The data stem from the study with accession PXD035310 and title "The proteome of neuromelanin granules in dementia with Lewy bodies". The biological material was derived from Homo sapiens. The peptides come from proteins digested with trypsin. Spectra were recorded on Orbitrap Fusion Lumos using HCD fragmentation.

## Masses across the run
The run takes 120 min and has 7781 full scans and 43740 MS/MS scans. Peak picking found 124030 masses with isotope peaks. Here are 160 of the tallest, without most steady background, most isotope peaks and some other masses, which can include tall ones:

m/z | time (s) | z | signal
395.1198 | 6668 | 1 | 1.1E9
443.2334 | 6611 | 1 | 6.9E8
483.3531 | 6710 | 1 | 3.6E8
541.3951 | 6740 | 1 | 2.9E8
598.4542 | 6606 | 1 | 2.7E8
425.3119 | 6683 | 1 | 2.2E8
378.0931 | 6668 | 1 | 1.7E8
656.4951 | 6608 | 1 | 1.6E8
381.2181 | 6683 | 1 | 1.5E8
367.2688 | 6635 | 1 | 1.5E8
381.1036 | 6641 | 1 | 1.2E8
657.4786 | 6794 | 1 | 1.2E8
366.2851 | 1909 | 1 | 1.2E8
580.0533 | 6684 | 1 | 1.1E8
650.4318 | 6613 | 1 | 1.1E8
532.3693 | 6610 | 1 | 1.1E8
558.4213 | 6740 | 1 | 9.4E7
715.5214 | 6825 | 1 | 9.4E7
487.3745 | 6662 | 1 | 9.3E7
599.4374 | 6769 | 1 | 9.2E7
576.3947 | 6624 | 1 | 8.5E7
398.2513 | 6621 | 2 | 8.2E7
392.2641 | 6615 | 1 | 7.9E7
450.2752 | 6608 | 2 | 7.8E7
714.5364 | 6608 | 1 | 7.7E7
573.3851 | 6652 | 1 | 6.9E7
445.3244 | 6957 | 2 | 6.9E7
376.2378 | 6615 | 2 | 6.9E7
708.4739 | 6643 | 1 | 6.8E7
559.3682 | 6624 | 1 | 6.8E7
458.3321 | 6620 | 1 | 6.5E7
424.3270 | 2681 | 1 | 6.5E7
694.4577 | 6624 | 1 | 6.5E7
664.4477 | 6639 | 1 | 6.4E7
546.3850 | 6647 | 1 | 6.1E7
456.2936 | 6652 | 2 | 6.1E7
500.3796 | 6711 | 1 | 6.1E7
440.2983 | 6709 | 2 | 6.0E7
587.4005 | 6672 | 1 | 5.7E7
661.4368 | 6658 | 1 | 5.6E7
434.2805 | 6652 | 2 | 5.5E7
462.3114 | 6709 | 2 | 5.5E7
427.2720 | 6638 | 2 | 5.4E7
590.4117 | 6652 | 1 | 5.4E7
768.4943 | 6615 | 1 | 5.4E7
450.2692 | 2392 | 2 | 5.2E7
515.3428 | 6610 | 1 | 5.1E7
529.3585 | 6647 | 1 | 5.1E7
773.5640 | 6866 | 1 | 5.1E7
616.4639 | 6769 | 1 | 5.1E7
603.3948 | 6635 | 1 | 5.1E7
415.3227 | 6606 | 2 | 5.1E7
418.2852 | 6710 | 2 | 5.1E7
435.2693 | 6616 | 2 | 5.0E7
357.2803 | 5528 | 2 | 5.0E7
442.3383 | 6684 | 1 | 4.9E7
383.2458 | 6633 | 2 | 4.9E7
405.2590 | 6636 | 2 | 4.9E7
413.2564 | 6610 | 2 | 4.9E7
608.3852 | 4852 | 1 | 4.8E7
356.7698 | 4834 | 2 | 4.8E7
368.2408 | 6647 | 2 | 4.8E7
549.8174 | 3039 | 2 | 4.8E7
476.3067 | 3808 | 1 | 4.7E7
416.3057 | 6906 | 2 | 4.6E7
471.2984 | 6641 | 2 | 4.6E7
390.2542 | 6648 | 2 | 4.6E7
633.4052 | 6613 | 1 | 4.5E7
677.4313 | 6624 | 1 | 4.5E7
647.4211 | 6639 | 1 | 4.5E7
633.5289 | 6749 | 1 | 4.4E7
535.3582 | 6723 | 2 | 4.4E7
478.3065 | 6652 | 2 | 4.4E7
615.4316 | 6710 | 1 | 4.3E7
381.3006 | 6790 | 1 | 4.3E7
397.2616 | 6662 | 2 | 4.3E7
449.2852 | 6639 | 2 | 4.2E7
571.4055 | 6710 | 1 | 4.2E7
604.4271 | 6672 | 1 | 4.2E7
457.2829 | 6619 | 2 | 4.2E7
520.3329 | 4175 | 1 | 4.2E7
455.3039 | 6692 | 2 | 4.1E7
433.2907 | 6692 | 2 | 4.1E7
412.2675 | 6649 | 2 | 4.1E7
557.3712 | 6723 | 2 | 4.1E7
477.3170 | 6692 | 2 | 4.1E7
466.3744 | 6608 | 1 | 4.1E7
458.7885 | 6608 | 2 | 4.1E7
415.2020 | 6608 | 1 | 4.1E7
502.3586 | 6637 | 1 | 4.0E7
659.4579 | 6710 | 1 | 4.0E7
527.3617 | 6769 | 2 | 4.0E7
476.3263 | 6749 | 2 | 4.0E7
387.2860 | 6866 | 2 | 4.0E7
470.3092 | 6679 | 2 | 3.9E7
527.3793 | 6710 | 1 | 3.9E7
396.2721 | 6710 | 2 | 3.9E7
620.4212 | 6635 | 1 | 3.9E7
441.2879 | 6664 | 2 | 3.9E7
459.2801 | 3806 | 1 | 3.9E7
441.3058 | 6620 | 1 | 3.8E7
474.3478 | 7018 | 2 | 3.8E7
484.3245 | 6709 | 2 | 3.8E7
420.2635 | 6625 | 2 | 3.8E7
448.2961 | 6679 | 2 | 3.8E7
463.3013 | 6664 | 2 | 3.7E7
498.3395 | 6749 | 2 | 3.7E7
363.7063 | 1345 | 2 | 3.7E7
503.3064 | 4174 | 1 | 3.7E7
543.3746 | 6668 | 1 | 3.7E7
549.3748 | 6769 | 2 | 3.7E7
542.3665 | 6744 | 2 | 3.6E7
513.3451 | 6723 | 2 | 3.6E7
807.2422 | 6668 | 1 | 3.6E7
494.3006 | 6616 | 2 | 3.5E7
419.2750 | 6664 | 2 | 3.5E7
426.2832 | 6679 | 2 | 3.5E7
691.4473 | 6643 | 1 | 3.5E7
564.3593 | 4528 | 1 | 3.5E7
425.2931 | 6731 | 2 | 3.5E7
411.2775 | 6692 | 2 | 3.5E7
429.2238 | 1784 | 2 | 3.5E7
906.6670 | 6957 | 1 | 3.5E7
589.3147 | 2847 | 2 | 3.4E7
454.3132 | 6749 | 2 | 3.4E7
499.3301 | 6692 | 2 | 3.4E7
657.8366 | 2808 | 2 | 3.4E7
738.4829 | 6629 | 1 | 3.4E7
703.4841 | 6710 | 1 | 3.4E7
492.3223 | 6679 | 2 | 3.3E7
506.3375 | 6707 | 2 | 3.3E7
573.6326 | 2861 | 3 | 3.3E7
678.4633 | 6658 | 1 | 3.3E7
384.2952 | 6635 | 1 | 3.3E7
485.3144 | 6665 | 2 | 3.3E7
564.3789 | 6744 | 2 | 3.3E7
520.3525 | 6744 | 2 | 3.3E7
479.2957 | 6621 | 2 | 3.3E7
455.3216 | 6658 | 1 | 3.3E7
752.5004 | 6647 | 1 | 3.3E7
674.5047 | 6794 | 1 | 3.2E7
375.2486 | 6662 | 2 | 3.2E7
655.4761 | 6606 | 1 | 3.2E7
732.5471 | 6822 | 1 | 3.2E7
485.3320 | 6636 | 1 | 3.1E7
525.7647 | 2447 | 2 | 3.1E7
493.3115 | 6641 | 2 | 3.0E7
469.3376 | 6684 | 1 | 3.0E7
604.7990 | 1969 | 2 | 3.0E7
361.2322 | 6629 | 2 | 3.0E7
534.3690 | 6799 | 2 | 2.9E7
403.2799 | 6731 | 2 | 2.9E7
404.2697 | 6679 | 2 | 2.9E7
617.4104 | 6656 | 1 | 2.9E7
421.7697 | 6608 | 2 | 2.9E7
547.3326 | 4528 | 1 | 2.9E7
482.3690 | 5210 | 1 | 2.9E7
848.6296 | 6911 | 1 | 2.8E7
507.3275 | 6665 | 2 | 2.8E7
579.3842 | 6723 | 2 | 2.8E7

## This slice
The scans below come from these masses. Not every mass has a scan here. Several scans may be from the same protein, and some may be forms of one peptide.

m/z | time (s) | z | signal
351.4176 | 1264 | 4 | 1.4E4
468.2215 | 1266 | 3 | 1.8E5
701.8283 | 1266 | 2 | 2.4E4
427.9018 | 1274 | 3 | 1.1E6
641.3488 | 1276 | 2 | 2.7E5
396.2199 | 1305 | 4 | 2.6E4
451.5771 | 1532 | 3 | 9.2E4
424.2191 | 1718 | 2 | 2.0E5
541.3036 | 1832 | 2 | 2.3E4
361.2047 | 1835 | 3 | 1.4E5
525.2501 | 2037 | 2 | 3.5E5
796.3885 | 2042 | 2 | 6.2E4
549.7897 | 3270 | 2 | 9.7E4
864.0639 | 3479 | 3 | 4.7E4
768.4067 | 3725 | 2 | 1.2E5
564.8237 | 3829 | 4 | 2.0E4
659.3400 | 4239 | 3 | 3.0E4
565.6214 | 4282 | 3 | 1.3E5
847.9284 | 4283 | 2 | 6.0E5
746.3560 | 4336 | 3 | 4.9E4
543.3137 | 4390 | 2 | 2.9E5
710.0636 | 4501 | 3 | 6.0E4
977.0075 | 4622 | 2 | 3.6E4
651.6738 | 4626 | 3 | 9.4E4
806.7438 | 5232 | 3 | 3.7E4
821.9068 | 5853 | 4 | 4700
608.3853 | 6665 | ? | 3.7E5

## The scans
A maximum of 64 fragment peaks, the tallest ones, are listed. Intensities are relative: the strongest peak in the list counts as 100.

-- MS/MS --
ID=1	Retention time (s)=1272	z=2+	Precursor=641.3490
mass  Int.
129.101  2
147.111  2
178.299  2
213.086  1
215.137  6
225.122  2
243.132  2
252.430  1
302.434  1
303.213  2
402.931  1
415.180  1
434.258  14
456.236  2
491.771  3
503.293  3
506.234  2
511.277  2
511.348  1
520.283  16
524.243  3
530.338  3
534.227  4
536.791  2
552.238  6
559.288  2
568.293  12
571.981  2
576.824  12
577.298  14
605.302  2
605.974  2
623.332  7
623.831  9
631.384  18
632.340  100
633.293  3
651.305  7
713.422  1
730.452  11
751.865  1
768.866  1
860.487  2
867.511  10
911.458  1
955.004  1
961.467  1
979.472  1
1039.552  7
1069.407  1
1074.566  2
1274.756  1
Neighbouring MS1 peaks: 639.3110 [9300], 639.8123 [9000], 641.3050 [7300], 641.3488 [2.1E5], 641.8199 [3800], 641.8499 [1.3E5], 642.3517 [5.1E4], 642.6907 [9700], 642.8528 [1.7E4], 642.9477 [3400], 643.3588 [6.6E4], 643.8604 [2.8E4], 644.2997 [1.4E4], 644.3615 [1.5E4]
Peaks accounted for: 147.111 y1 +K | 303.213 y2 +R | 530.338 y4 +NL | 631.384 y5 +T | 730.452 y6 +V | 867.511 y7 +H | 434.258 y7(2+) | 491.771 y8(2+) +D | 1039.552 y9 +G | 520.283 y9(2+) | 576.824 y10(2+) +L | 243.132 b2 +EL | 415.180 b4 +GD | 552.238 b5 +H | 651.305 b6 +V | 979.472 b9 +TNL | 568.293 b10(2+) +R | 129.101 y1-18 | 713.422 y6-17 | 511.277 y9-18(2+) | 225.122 b2-18 | 534.227 b5-18 | 633.293 b6-18 | 961.467 b9-18 | 559.288 b10-18(2+) | 215.137 a2 | 524.243 a5 | 632.340 p-18(2+)
Peptide: ELGDHVTNLRK
Probability correct: 99%

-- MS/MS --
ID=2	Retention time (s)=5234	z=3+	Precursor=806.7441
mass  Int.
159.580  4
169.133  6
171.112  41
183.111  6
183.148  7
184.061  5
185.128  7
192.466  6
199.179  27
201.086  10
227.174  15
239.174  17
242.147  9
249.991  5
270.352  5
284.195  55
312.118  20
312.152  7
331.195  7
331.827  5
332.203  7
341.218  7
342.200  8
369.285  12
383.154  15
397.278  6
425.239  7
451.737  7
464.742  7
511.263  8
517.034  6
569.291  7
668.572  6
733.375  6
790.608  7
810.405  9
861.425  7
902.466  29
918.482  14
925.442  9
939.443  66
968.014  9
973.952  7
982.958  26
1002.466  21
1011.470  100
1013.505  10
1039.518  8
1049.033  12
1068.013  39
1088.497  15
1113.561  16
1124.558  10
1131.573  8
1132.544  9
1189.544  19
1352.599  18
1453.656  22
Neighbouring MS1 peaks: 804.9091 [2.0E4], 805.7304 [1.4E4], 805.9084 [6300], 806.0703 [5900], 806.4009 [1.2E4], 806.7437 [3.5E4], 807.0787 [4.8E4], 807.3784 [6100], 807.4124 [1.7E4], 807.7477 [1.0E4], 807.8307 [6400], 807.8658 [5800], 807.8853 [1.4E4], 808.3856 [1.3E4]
Peaks accounted for: 331.195 y3 +SPK | 810.405 y7 | 1088.497 y9 +YD | 1189.544 y10 +T | 1352.599 y11 +Y | 1453.656 y12 +T | 939.443 y16(2+) | 982.958 y17(2+) +S | 1011.470 y18(2+) +G | 1068.013 y19(2+) +I | 1124.558 y20(2+) +L | 171.112 b2 +VA | 284.195 b3 +L | 397.278 b4 +I | 973.952 y17-18(2+) | 1002.466 y18-18(2+) | 369.285 a4 | 185.128 int. AL | 199.179 int. LI-28 | 227.174 int. LI | 312.152 int. PVD | 425.239 int. PVDL
Peptide: VALIGSPVDLTYTYDH[Carbamidomethyl]LGDSPK
Probability correct: 55%
Also possible: VALIGSPVDLTYTYDHLGD[Carbamidomethyl]SPK (prob. 15%)
The fragments leave the site open.

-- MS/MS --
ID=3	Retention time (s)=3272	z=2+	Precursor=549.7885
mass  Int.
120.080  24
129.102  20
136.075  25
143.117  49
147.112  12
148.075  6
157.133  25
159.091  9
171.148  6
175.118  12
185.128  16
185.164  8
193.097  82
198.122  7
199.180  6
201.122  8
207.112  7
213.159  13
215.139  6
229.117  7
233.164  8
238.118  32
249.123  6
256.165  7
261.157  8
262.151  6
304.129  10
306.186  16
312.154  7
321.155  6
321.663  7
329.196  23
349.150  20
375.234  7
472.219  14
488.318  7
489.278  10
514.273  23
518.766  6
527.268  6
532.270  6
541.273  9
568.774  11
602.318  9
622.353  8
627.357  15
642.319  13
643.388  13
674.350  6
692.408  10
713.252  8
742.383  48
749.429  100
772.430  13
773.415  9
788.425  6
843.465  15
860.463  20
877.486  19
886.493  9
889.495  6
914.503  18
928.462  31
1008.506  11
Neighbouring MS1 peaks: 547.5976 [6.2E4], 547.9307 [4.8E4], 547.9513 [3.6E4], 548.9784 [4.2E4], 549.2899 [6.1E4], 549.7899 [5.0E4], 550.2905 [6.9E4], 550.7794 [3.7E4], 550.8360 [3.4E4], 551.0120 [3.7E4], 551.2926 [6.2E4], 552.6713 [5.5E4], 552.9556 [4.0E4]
Peaks accounted for: 175.118 y1 +R | 514.273 y5 | 627.357 y6 +I | 742.383 y7 +D | 928.462 y8 +W | 472.219 b3 +[Carbamidomethyl]-LWD | 642.319 b5 +IG | 143.117 a1 | 329.196 a2 | 541.273 p-17(2+) | 159.091 immonium W
Peptide: [Carbamidomethyl]-LWDIGGQPR
Probability correct: 45%
Also possible: [Carbamidomethyl]-IWDIGGQPR (prob. 45%)
I/L variants: identical fragment masses.

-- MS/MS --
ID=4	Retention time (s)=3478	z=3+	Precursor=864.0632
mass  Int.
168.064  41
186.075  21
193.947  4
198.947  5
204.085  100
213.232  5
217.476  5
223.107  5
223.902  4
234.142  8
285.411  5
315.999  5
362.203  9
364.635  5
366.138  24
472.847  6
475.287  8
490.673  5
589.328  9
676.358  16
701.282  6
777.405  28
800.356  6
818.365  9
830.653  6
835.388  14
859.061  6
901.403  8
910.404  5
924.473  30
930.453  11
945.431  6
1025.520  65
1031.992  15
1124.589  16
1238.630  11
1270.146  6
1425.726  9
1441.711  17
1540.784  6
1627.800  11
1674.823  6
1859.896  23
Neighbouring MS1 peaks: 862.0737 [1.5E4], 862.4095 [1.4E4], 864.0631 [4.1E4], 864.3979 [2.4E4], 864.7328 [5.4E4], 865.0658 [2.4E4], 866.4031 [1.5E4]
Peaks accounted for: 234.142 y2 +SK | 362.203 y3 +Q | 475.287 y4 +I | 589.328 y5 +N | 676.358 y6 +S | 777.405 y7 +T | 924.473 y8 +F | 1025.520 y9 +T | 1124.589 y10 +V | 1238.630 y11 +N | 1674.823 y15 | 835.388 b8 | 818.365 b8-17 | 168.064 HexNAc-2H2O | 186.075 HexNAc-H2O | 204.085 HexNAc | 366.138 HexHexNAc | 930.453 Y0(2+) | 1031.992 Y1(2+) | 1859.896 Y0
Peptide: GQSYSVN[Glycan:HexNAc2Hex2]VTFTSNIQSK
Probability correct: 90%

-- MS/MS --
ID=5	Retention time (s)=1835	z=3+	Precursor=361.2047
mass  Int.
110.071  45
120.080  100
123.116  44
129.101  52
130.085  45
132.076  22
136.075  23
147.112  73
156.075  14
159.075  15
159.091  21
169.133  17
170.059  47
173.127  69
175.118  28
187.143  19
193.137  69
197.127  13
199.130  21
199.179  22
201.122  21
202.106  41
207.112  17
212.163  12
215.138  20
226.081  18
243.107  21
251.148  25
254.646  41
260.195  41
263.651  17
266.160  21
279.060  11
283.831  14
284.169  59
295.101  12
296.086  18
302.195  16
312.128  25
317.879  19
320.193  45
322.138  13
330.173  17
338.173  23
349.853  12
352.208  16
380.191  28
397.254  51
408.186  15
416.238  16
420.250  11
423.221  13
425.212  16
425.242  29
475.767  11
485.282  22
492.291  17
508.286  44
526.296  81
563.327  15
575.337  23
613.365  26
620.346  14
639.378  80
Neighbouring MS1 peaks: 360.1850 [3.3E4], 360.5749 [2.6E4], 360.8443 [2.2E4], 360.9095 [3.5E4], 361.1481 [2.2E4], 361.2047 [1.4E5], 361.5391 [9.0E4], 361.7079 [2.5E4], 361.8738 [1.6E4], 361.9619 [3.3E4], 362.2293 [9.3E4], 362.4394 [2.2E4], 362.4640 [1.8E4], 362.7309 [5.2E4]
Peaks accounted for: 147.112 y1 +K | 284.169 y2 +H | 397.254 y3 +L | 199.130 y3(2+) | 526.296 y4 +E | 263.651 y4(2+) | 639.378 y5 +L | 320.193 y5(2+) | 420.250 y7(2+) +SL | 243.107 b2 +NQ | 129.101 y1-18 | 130.085 y1-17 | 266.160 y2-18 | 508.286 y4-18 | 254.646 y4-18(2+) | 475.767 y8-17(2+) | 226.081 b2-17 | 312.128 b3-18 | 425.212 b4-18 | 380.191 int. ELH | 110.071 immonium H
Peptide: NQSLLELHK
Probability correct: 99%

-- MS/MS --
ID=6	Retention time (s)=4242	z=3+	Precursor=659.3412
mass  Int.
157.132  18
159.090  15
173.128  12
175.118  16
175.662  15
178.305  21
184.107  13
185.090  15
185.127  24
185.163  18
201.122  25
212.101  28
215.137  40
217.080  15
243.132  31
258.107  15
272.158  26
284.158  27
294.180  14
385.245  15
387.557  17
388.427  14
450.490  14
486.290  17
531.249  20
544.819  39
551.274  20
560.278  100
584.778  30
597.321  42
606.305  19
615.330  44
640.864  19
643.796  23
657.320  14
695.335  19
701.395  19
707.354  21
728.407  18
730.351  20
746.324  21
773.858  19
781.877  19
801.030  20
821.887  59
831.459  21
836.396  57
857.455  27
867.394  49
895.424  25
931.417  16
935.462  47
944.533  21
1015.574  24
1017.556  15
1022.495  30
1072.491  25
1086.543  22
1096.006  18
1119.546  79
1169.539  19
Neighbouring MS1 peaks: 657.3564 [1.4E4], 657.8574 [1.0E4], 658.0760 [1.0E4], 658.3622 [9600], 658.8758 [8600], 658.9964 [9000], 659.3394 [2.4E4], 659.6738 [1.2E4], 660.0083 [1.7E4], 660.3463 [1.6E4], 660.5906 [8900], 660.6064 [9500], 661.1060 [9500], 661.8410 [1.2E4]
Peaks accounted for: 606.305 y5 | 707.354 y6 +T | 836.396 y7 +E | 935.462 y8 +V | 1022.495 y9 +S | 1119.546 y10 +P | 560.278 y10(2+) | 272.158 b2 +[Carbamidomethyl]-IT | 385.245 b3 +L | 486.290 b4 +T | 615.330 b5 +E | 728.407 b6 +I | 857.455 b7 +E | 551.274 y10-18(2+) | 597.321 b5-18 | 284.158 int. PSV
Peptide: [Carbamidomethyl]-ITLTEIEPSVETTTQEK
Probability correct: 70%

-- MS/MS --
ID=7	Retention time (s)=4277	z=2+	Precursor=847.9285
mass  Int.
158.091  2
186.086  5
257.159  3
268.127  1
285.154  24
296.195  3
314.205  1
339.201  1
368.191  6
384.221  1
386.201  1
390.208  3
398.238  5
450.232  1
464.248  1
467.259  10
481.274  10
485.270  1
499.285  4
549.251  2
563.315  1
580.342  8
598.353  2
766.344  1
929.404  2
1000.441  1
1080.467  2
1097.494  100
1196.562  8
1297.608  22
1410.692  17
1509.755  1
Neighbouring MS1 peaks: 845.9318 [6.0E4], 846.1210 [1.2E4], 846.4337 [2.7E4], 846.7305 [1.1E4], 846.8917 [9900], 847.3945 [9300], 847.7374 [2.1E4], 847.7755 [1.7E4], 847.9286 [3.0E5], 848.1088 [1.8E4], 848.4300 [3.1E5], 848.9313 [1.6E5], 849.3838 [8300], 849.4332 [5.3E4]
Peaks accounted for: 390.208 y3 +SQR | 766.344 y6 +FND | 929.404 y7 +Y | 1000.441 y8 +A | 1097.494 y9 +P | 549.251 y9(2+) | 1196.562 y10 +V | 1297.608 y11 +T | 1410.692 y12 +I | 1509.755 y13 +V | 186.086 b2 +NA | 285.154 b3 +V | 398.238 b4 +I | 499.285 b5 +T | 598.353 b6 +V | 1080.467 y9-17 | 268.127 b3-17 | 481.274 b5-18 | 580.342 b6-18 | 158.091 a2 | 257.159 a3 | 296.195 int. VIT-18 | 314.205 int. VIT
Peptide: NAVITVPAYFNDSQR
Probability correct: 99%

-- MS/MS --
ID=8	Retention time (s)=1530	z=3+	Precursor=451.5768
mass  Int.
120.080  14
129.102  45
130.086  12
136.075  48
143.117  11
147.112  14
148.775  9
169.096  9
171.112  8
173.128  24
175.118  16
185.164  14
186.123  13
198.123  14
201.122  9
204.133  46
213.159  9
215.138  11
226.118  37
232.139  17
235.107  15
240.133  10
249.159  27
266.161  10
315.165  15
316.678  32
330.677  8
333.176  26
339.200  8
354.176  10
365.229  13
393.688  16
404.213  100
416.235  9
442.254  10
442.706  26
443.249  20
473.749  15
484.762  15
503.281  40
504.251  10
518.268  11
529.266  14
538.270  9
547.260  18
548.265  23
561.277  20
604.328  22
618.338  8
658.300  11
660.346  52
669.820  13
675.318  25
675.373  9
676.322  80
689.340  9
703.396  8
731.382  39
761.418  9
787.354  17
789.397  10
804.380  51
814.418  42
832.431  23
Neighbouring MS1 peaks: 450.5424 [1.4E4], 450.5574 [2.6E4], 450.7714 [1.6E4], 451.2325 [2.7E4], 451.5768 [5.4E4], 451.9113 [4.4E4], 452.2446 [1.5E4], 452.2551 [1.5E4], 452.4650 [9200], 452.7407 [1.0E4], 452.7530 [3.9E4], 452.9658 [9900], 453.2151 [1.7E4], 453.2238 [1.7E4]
Peaks accounted for: 147.112 y1 +K | 333.176 y2 +E[Carbamidomethyl] | 404.213 y3 +A | 503.281 y4 +V | 604.328 y5 +T | 675.373 y6 +A | 416.235 y8(2+) +GV | 484.762 y9(2+) +H | 129.102 y1-18 | 130.086 y1-17 | 315.165 y2-18 | 814.418 y8-17 | 504.251 b5-18 | 561.277 b6-18 | 660.346 b7-18 | 330.677 b7-18(2+) | 731.382 b8-18 | 832.431 b9-18
Peptide: EGVVHGVATVAE[Carbamidomethyl]K
Probability correct: 75%

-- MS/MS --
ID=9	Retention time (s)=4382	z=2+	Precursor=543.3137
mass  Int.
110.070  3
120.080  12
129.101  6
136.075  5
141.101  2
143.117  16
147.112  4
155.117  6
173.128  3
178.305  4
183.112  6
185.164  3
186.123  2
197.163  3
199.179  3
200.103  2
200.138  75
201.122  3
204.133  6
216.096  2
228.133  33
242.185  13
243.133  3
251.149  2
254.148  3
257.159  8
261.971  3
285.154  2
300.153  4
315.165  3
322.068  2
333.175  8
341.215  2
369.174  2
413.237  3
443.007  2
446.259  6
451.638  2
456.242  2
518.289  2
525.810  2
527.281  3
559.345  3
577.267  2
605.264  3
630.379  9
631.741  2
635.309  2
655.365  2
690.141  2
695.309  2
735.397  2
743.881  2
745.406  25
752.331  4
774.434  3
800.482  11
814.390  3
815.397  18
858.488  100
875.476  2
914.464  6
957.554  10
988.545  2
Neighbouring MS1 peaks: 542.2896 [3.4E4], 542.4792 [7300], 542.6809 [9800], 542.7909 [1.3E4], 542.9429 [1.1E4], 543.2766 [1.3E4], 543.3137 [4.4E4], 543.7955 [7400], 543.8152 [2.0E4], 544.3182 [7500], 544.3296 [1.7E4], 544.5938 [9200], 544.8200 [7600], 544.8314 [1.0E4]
Peaks accounted for: 147.112 y1 +K | 204.133 y2 +G | 446.259 y4 +EI | 858.488 y8 | 228.133 b2 +VQ | 285.154 b3 +G | 129.101 y1-18 | 186.123 y2-18 | 200.138 a2 | 257.159 a3 | 243.133 int. LE | 300.153 int. EIG | 413.237 int. GLLE
Peptide: VQGLLEEIGK
Probability correct: 80%
Also possible: VQGLLEIEGK (prob. 10%)
These differ by one swap of neighbours.

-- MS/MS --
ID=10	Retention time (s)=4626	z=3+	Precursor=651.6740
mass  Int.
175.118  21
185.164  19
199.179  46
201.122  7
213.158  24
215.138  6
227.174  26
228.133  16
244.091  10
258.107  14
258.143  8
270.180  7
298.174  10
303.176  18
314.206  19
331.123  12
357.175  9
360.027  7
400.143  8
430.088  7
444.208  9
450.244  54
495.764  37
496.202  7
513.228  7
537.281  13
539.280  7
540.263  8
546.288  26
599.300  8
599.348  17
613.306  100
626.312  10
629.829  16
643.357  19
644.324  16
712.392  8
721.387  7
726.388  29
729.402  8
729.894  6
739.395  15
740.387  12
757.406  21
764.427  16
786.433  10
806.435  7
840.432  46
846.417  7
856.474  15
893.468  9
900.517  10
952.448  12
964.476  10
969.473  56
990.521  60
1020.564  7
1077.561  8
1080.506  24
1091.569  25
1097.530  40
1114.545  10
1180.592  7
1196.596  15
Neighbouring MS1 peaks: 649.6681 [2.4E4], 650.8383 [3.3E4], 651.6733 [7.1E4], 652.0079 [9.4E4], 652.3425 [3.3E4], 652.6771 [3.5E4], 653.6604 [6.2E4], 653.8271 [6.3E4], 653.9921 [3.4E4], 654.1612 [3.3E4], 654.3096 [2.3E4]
Peaks accounted for: 175.118 y1 +R | 303.176 y2 +Q | 450.244 y3 +F | 613.306 y4 +Y | 726.388 y5 +L | 840.432 y6 +N | 969.473 y7 +E | 1097.530 y8 +Q | 1196.596 y9 +V | 227.174 b2 +IL | 314.206 b3 +S | 644.324 b6 +NES | 757.406 b7 +L | 856.474 b8 +V | 952.448 y7-17 | 1080.506 y8-17 | 539.280 b5-18 | 540.263 b5-17 | 626.312 b6-18 | 739.395 b7-18 | 199.179 a2 | 185.164 int. LV-28 | 201.122 int. LS | 213.158 int. LV | 228.133 int. VQ | 244.091 int. NE | 258.107 int. QE | 331.123 int. SNE | 357.175 int. VQE | 444.208 int. LSNE
Peptide: ILSNESLVQENLYFQR
Probability correct: 99%

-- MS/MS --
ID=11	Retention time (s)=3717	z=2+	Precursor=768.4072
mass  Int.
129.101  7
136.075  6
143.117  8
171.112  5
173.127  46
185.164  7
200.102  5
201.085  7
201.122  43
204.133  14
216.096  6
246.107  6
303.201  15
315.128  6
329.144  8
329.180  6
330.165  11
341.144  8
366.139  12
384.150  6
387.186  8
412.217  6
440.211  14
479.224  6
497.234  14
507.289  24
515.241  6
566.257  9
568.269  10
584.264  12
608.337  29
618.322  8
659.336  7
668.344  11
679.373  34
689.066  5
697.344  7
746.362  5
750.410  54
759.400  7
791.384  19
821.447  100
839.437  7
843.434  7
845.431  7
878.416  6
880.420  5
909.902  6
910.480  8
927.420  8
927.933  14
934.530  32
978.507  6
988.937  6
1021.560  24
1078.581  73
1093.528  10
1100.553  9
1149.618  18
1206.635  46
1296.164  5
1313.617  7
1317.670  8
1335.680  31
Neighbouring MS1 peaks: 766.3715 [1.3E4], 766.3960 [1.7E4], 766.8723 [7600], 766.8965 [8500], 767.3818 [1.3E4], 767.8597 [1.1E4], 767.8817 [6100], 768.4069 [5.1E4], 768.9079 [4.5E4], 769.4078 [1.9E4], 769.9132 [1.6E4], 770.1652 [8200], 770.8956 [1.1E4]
Peaks accounted for: -
Peptide: no peptide assigned

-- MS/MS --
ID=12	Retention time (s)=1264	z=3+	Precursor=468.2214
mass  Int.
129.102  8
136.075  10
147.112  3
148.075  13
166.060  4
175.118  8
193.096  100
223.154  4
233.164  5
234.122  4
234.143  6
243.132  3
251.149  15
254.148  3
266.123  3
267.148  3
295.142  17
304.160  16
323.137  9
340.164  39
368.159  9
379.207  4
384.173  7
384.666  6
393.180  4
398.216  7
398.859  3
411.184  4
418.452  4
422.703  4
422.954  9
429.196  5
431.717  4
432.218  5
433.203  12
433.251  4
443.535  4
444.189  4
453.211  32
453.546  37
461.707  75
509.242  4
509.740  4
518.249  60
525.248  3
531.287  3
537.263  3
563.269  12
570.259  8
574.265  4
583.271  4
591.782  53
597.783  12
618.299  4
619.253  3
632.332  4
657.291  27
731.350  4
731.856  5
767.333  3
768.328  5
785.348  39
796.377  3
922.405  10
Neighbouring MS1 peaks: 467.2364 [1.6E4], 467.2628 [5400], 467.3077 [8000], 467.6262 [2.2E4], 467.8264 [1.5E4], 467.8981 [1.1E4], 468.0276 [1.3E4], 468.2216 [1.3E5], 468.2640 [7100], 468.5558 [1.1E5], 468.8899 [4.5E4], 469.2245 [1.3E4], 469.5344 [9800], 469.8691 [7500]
Peaks accounted for: 175.118 y1 +R | 304.160 y2 +E | 433.203 y3 +E | 570.259 y4 +H | 657.291 y5 +S | 785.348 y6 +Q | 393.180 y6(2+) | 922.405 y7 +H | 461.707 y7(2+) | 518.249 y8(2+) +L | 591.782 y9(2+) +F | 368.159 b2 +[Carbamidomethyl]-YF | 618.299 b4 +LH | 767.333 y6-18 | 768.328 y6-17 | 384.173 y6-18(2+) | 384.666 y6-17(2+) | 509.242 y8-18(2+) | 509.740 y8-17(2+) | 583.271 y9-17(2+) | 193.096 a1 | 340.164 a2 | 223.154 int. LH-28 | 251.149 int. LH | 266.123 int. HQ | 379.207 int. LHQ | 398.216 int. FLH | 136.075 immonium Y
Peptide: [Carbamidomethyl]-YFLHQSHEER
Probability correct: 85%

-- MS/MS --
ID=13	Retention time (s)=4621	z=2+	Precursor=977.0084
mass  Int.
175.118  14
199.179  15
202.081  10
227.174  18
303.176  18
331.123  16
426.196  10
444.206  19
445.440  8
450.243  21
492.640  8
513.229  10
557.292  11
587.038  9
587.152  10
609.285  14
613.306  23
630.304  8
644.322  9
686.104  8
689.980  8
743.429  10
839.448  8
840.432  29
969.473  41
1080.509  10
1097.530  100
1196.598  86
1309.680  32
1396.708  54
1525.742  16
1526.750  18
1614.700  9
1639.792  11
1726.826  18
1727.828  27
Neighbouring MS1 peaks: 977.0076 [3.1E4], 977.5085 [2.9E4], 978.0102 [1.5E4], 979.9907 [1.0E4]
Same neutral mass as scan 10, in a different charge state and at about the same time. The peaks in common include that scan's y1, y2, y3, y4, y6, y7, y8 and y9.
Peaks accounted for: 175.118 y1 +R | 303.176 y2 +Q | 450.243 y3 +F | 613.306 y4 +Y | 840.432 y6 +NL | 969.473 y7 +E | 1097.530 y8 +Q | 1196.598 y9 +V | 1309.680 y10 +L | 1396.708 y11 +S | 1525.742 y12 +E | 1639.792 y13 +N | 1726.826 y14 +S | 227.174 b2 +IL | 557.292 b5 +SNE | 644.322 b6 +S | 1080.509 y8-17 | 839.448 b8-17 | 199.179 a2 | 202.081 int. SN | 331.123 int. SNE | 444.206 int. LSNE | 1526.750 y12+i | 1727.828 y14+i
Peptide: ILSNESLVQENLYFQR
Probability correct: 99%

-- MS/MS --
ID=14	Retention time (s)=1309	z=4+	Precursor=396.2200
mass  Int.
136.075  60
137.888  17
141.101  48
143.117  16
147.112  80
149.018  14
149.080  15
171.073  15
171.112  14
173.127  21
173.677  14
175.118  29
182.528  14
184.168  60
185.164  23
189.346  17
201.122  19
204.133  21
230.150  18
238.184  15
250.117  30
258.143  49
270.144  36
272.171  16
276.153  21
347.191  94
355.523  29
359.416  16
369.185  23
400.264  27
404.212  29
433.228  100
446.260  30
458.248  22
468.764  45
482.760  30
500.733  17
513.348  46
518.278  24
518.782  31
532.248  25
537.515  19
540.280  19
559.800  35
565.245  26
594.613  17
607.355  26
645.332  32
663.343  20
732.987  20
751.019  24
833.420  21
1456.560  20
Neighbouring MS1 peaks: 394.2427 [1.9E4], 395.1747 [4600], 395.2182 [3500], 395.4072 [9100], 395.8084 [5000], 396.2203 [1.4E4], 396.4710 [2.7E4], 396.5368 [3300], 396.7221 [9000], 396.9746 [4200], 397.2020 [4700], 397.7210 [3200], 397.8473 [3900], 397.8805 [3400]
Peaks accounted for: 147.112 y1 +K | 276.153 y2 +E | 347.191 y3 +A | 446.260 y4 +V | 270.144 b7(3+) | 433.228 b8(2+) +G | 482.760 b9(2+) +V | 518.278 b10(2+) +A | 258.143 y2-18 | 559.800 b11-18(2+) | 645.332 b13-17(2+) | 518.782 b10(2+)+i
Peptide: [Carbamidomethyl]-TKEGVVHGVATVAEK
Probability correct: 55%
Also possible: TKE[Carbamidomethyl]GVVHGVATVAEK (prob. 10%)
The fragments leave the site open.

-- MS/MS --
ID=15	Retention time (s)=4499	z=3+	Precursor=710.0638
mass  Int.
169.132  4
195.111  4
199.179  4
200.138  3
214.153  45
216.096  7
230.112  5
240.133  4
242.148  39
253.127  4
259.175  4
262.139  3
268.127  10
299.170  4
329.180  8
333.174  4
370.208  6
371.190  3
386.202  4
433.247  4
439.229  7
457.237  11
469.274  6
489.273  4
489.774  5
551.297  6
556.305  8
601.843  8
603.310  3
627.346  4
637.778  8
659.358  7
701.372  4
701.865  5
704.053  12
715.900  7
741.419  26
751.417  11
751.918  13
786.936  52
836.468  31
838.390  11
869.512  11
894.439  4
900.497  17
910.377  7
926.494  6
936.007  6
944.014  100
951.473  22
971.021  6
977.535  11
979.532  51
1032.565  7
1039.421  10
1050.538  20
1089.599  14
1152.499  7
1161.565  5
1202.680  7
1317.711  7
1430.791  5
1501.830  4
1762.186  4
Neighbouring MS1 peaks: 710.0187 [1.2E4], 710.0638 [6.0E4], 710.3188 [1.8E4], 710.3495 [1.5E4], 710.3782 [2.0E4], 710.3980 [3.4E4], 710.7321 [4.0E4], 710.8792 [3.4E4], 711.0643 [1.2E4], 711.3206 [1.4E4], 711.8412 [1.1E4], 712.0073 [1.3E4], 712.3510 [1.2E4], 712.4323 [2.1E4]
Peaks accounted for: 741.419 y7 | 869.512 y8 +K | 1089.599 y10 +GY | 1202.680 y11 +L | 601.843 y11(2+) | 1317.711 y12 +D | 659.358 y12(2+) | 1430.791 y13 +L | 715.900 y13(2+) | 1501.830 y14 +A | 751.417 y14(2+) | 786.936 y15(2+) +A | 836.468 y16(2+) +V | 900.497 y17(2+) +Q | 944.014 y18(2+) +S | 979.532 y19(2+) +A | 242.148 b2 +[Carbamidomethyl]-IA | 329.180 b3 +S | 457.237 b4 +Q | 556.305 b5 +V | 627.346 b6 +A | 926.494 b9 +ALD | 977.535 b19(2+) | 971.021 y19-17(2+) | 439.229 b4-18 | 214.153 a2 | 704.053 p-18(3+) | 216.096 int. SQ | 299.170 int. QVA | 370.208 int. QVAA | 371.190 int. AALD | 386.202 int. ASQV | 751.918 y14(2+)+i
Peptide: [Carbamidomethyl]-IASQVAALDLGYKPGVEAIR
Probability correct: 65%

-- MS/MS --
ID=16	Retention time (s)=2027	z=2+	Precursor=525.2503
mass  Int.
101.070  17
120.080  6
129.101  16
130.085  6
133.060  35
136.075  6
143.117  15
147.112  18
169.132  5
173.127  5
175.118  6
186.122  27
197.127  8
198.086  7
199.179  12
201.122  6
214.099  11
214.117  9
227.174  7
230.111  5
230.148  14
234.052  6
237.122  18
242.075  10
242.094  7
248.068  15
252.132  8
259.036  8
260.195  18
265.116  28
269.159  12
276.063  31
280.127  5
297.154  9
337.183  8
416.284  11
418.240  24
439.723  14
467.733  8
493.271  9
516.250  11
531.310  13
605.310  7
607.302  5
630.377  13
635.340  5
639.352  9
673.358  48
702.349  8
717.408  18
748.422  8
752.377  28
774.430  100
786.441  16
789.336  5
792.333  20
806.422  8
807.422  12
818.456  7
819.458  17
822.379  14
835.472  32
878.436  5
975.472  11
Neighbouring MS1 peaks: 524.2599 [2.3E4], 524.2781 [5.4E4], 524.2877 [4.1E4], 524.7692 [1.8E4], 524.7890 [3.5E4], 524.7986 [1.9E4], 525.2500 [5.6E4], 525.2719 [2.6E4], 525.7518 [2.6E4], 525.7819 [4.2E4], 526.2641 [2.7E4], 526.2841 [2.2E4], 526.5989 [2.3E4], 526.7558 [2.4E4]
Peaks accounted for: 147.112 y1 +K | 260.195 y2 +I | 416.284 y4 +GV | 531.310 y5 +D | 630.377 y6 +V | 717.408 y7 +S | 774.430 y8 +G | 467.733 y9(2+) +C[Carbamidomethyl] | 276.063 b2 +DC[Carbamidomethyl] | 129.101 y1-18 | 130.085 y1-17 | 248.068 a2
Peptide: DC[Carbamidomethyl]GSVDGVIK
Probability correct: 99%

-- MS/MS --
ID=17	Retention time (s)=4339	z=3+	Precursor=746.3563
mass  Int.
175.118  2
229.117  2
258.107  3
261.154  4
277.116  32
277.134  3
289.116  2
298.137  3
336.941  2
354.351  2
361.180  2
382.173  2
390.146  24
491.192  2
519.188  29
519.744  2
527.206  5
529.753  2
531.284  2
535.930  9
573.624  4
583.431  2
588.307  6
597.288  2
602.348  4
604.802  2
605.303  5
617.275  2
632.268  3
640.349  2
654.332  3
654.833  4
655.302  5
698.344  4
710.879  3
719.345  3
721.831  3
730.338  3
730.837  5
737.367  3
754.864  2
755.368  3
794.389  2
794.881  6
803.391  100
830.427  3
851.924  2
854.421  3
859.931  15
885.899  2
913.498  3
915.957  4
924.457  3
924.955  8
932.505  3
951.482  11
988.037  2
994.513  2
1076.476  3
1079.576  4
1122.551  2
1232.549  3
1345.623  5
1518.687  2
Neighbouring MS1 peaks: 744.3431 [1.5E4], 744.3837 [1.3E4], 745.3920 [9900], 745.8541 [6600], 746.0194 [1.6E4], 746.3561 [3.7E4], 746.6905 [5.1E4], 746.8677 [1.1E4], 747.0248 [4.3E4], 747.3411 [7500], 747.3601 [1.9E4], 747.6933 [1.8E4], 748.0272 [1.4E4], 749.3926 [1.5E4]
Peaks accounted for: 261.154 y2 +NK | 602.348 y5 +VEI | 854.421 y7 +HD | 951.482 y8 +P | 1079.576 y9 +K | 654.833 y11(2+) +ND | 719.345 y12(2+) +E | 754.864 y13(2+) +A | 803.391 y14(2+) +P | 859.931 y15(2+) +L | 924.457 y16(2+) +E | 390.146 b3 +C[Pyro-carbamidomethyl]VF | 519.188 b4 +E | 632.268 b5 +L | 531.284 y9-18(2+) | 794.389 y14-18(2+) | 794.881 y14-17(2+) | 491.192 a4 | 229.117 int. VE | 277.116 int. FE | 298.137 int. PAE | 527.206 int. PAEND | 655.302 int. PAENDK | 755.368 y13(2+)+i
Peptide: C[Pyro-carbamidomethyl]VFELPAENDKPHDVEINK
Probability correct: 70%

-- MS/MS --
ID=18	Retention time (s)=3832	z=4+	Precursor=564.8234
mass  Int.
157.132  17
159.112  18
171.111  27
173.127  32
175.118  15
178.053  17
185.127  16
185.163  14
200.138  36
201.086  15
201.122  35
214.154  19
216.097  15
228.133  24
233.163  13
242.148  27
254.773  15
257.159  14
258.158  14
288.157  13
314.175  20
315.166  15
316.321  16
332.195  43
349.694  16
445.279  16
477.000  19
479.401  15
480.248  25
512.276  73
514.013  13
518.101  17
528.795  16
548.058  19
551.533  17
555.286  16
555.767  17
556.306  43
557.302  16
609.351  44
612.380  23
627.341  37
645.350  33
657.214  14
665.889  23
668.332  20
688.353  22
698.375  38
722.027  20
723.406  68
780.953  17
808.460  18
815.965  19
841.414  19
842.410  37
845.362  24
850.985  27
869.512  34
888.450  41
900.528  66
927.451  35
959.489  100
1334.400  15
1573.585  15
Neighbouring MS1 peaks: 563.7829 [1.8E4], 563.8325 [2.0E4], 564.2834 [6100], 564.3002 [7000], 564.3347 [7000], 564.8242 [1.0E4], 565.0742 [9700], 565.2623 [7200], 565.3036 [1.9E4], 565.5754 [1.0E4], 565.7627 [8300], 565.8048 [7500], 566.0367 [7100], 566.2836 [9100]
Peaks accounted for: 258.158 y7(3+) | 869.512 y8 +P | 609.351 y11(2+) +GYK | 665.889 y12(2+) +L | 723.406 y13(2+) +D | 850.985 y16(2+) +AAL | 900.528 y17(2+) +V | 171.111 b1 +[Carbamidomethyl]-I | 242.148 b2 +A | 556.306 b5 +SQV | 627.341 b6 +A | 698.375 b7 +A | 200.138 y3-17(2+) | 214.154 a2 | 315.166 int. SQV
Peptide: [Carbamidomethyl]-IASQVAALDLGYKPGVEAIRK
Probability correct: 65%

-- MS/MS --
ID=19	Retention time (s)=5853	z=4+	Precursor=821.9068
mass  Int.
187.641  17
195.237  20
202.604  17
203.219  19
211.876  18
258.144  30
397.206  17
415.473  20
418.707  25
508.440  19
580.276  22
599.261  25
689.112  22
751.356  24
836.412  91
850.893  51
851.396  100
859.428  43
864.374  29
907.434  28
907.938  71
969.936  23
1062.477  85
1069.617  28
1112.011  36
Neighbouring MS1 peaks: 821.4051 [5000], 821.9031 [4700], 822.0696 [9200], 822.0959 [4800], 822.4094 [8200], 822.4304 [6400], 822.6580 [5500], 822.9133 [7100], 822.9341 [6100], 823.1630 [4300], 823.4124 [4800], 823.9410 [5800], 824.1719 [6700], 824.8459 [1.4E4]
Peaks accounted for: -
Peptide: no peptide assigned

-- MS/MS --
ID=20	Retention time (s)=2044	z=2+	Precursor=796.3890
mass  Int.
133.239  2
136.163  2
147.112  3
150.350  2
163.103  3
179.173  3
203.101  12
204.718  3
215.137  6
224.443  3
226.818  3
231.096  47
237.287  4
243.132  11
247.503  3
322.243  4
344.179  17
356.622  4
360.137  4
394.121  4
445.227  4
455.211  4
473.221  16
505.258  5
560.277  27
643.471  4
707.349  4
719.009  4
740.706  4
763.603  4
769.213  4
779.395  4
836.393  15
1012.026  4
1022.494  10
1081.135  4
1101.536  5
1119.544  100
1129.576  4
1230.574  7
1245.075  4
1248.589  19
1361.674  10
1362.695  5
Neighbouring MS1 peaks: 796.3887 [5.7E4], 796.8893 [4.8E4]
Peaks accounted for: 147.112 y1 +K | 505.258 y4 +TQE | 707.349 y6 +TT | 836.393 y7 +E | 1022.494 y9 +SV | 1119.544 y10 +P | 560.277 y10(2+) | 1248.589 y11 +E | 1361.674 y12 +I | 231.096 b2 +TE | 344.179 b3 +I | 473.221 b4 +E | 1101.536 y10-18 | 1230.574 y11-18 | 455.211 b4-18 | 203.101 a2 | 445.227 a4 | 215.137 int. EI-28 | 243.132 int. EI
Peptide: TEIEPSVETTTQEK
Probability correct: 99%

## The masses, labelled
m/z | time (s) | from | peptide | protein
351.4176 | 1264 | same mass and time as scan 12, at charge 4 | [Carbamidomethyl]-YFLHQSHEER | FTH1
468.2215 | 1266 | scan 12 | [Carbamidomethyl]-YFLHQSHEER | FTH1
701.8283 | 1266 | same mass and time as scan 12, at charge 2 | [Carbamidomethyl]-YFLHQSHEER | FTH1
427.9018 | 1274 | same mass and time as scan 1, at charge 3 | ELGDHVTNLRK | FTH1
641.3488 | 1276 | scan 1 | ELGDHVTNLRK | FTH1
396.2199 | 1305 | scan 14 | [Carbamidomethyl]-TKEGVVHGVATVAEK (uncertain) | SNCA, if the peptide is right
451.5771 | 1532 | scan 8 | EGVVHGVATVAE[Carbamidomethyl]K (uncertain) | SNCA, if the peptide is right
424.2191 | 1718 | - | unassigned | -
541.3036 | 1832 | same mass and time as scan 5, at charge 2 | NQSLLELHK | FTH1
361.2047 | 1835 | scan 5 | NQSLLELHK | FTH1
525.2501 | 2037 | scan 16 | DC[Carbamidomethyl]GSVDGVIK | NPC2
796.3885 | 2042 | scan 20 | TEIEPSVETTTQEK | RTN1
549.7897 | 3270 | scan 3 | [Carbamidomethyl]-LWDIGGQPR (I or L uncertain) | ARL8A (or a close relative)
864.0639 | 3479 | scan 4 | GQSYSVN[Glycan:HexNAc2Hex2]VTFTSNIQSK | NPC2
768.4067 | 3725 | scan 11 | unassigned | -
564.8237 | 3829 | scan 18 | [Carbamidomethyl]-IASQVAALDLGYKPGVEAIRK (uncertain) | NDUFS1, if the peptide is right
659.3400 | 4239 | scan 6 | [Carbamidomethyl]-ITLTEIEPSVETTTQEK (uncertain) | RTN1, if the peptide is right
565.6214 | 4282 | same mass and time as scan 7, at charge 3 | NAVITVPAYFNDSQR | HSPA9 (or a close relative)
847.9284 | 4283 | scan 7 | NAVITVPAYFNDSQR | HSPA9 (or a close relative)
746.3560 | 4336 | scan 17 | C[Pyro-carbamidomethyl]VFELPAENDKPHDVEINK (uncertain) | VAPB, if the peptide is right
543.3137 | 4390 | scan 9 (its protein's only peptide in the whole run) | VQGLLEEIGK (uncertain) | CENPE, if the peptide is right (rests on one peptide)
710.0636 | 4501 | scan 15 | [Carbamidomethyl]-IASQVAALDLGYKPGVEAIR (uncertain) | NDUFS1, if the peptide is right
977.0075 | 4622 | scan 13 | ILSNESLVQENLYFQR | PADI2
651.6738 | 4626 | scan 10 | ILSNESLVQENLYFQR | PADI2
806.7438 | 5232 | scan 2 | VALIGSPVDLTYTYDH[Carbamidomethyl]LGDSPK (uncertain) | NDUFS1, if the peptide is right
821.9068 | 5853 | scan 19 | unassigned | -
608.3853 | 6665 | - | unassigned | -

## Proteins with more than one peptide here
- Scans 1, 5 and 12: 3 peptides of Ferritin heavy chain (FTH1, P02794). These scans cover residues 55-64, 112-120 and 148-158 of its 183 residues.
- Scans 4 and 16: 2 peptides of NPC intracellular cholesterol transporter 2 (NPC2, P61916). These scans cover residues 26-35 and 52-68 of its 151 residues.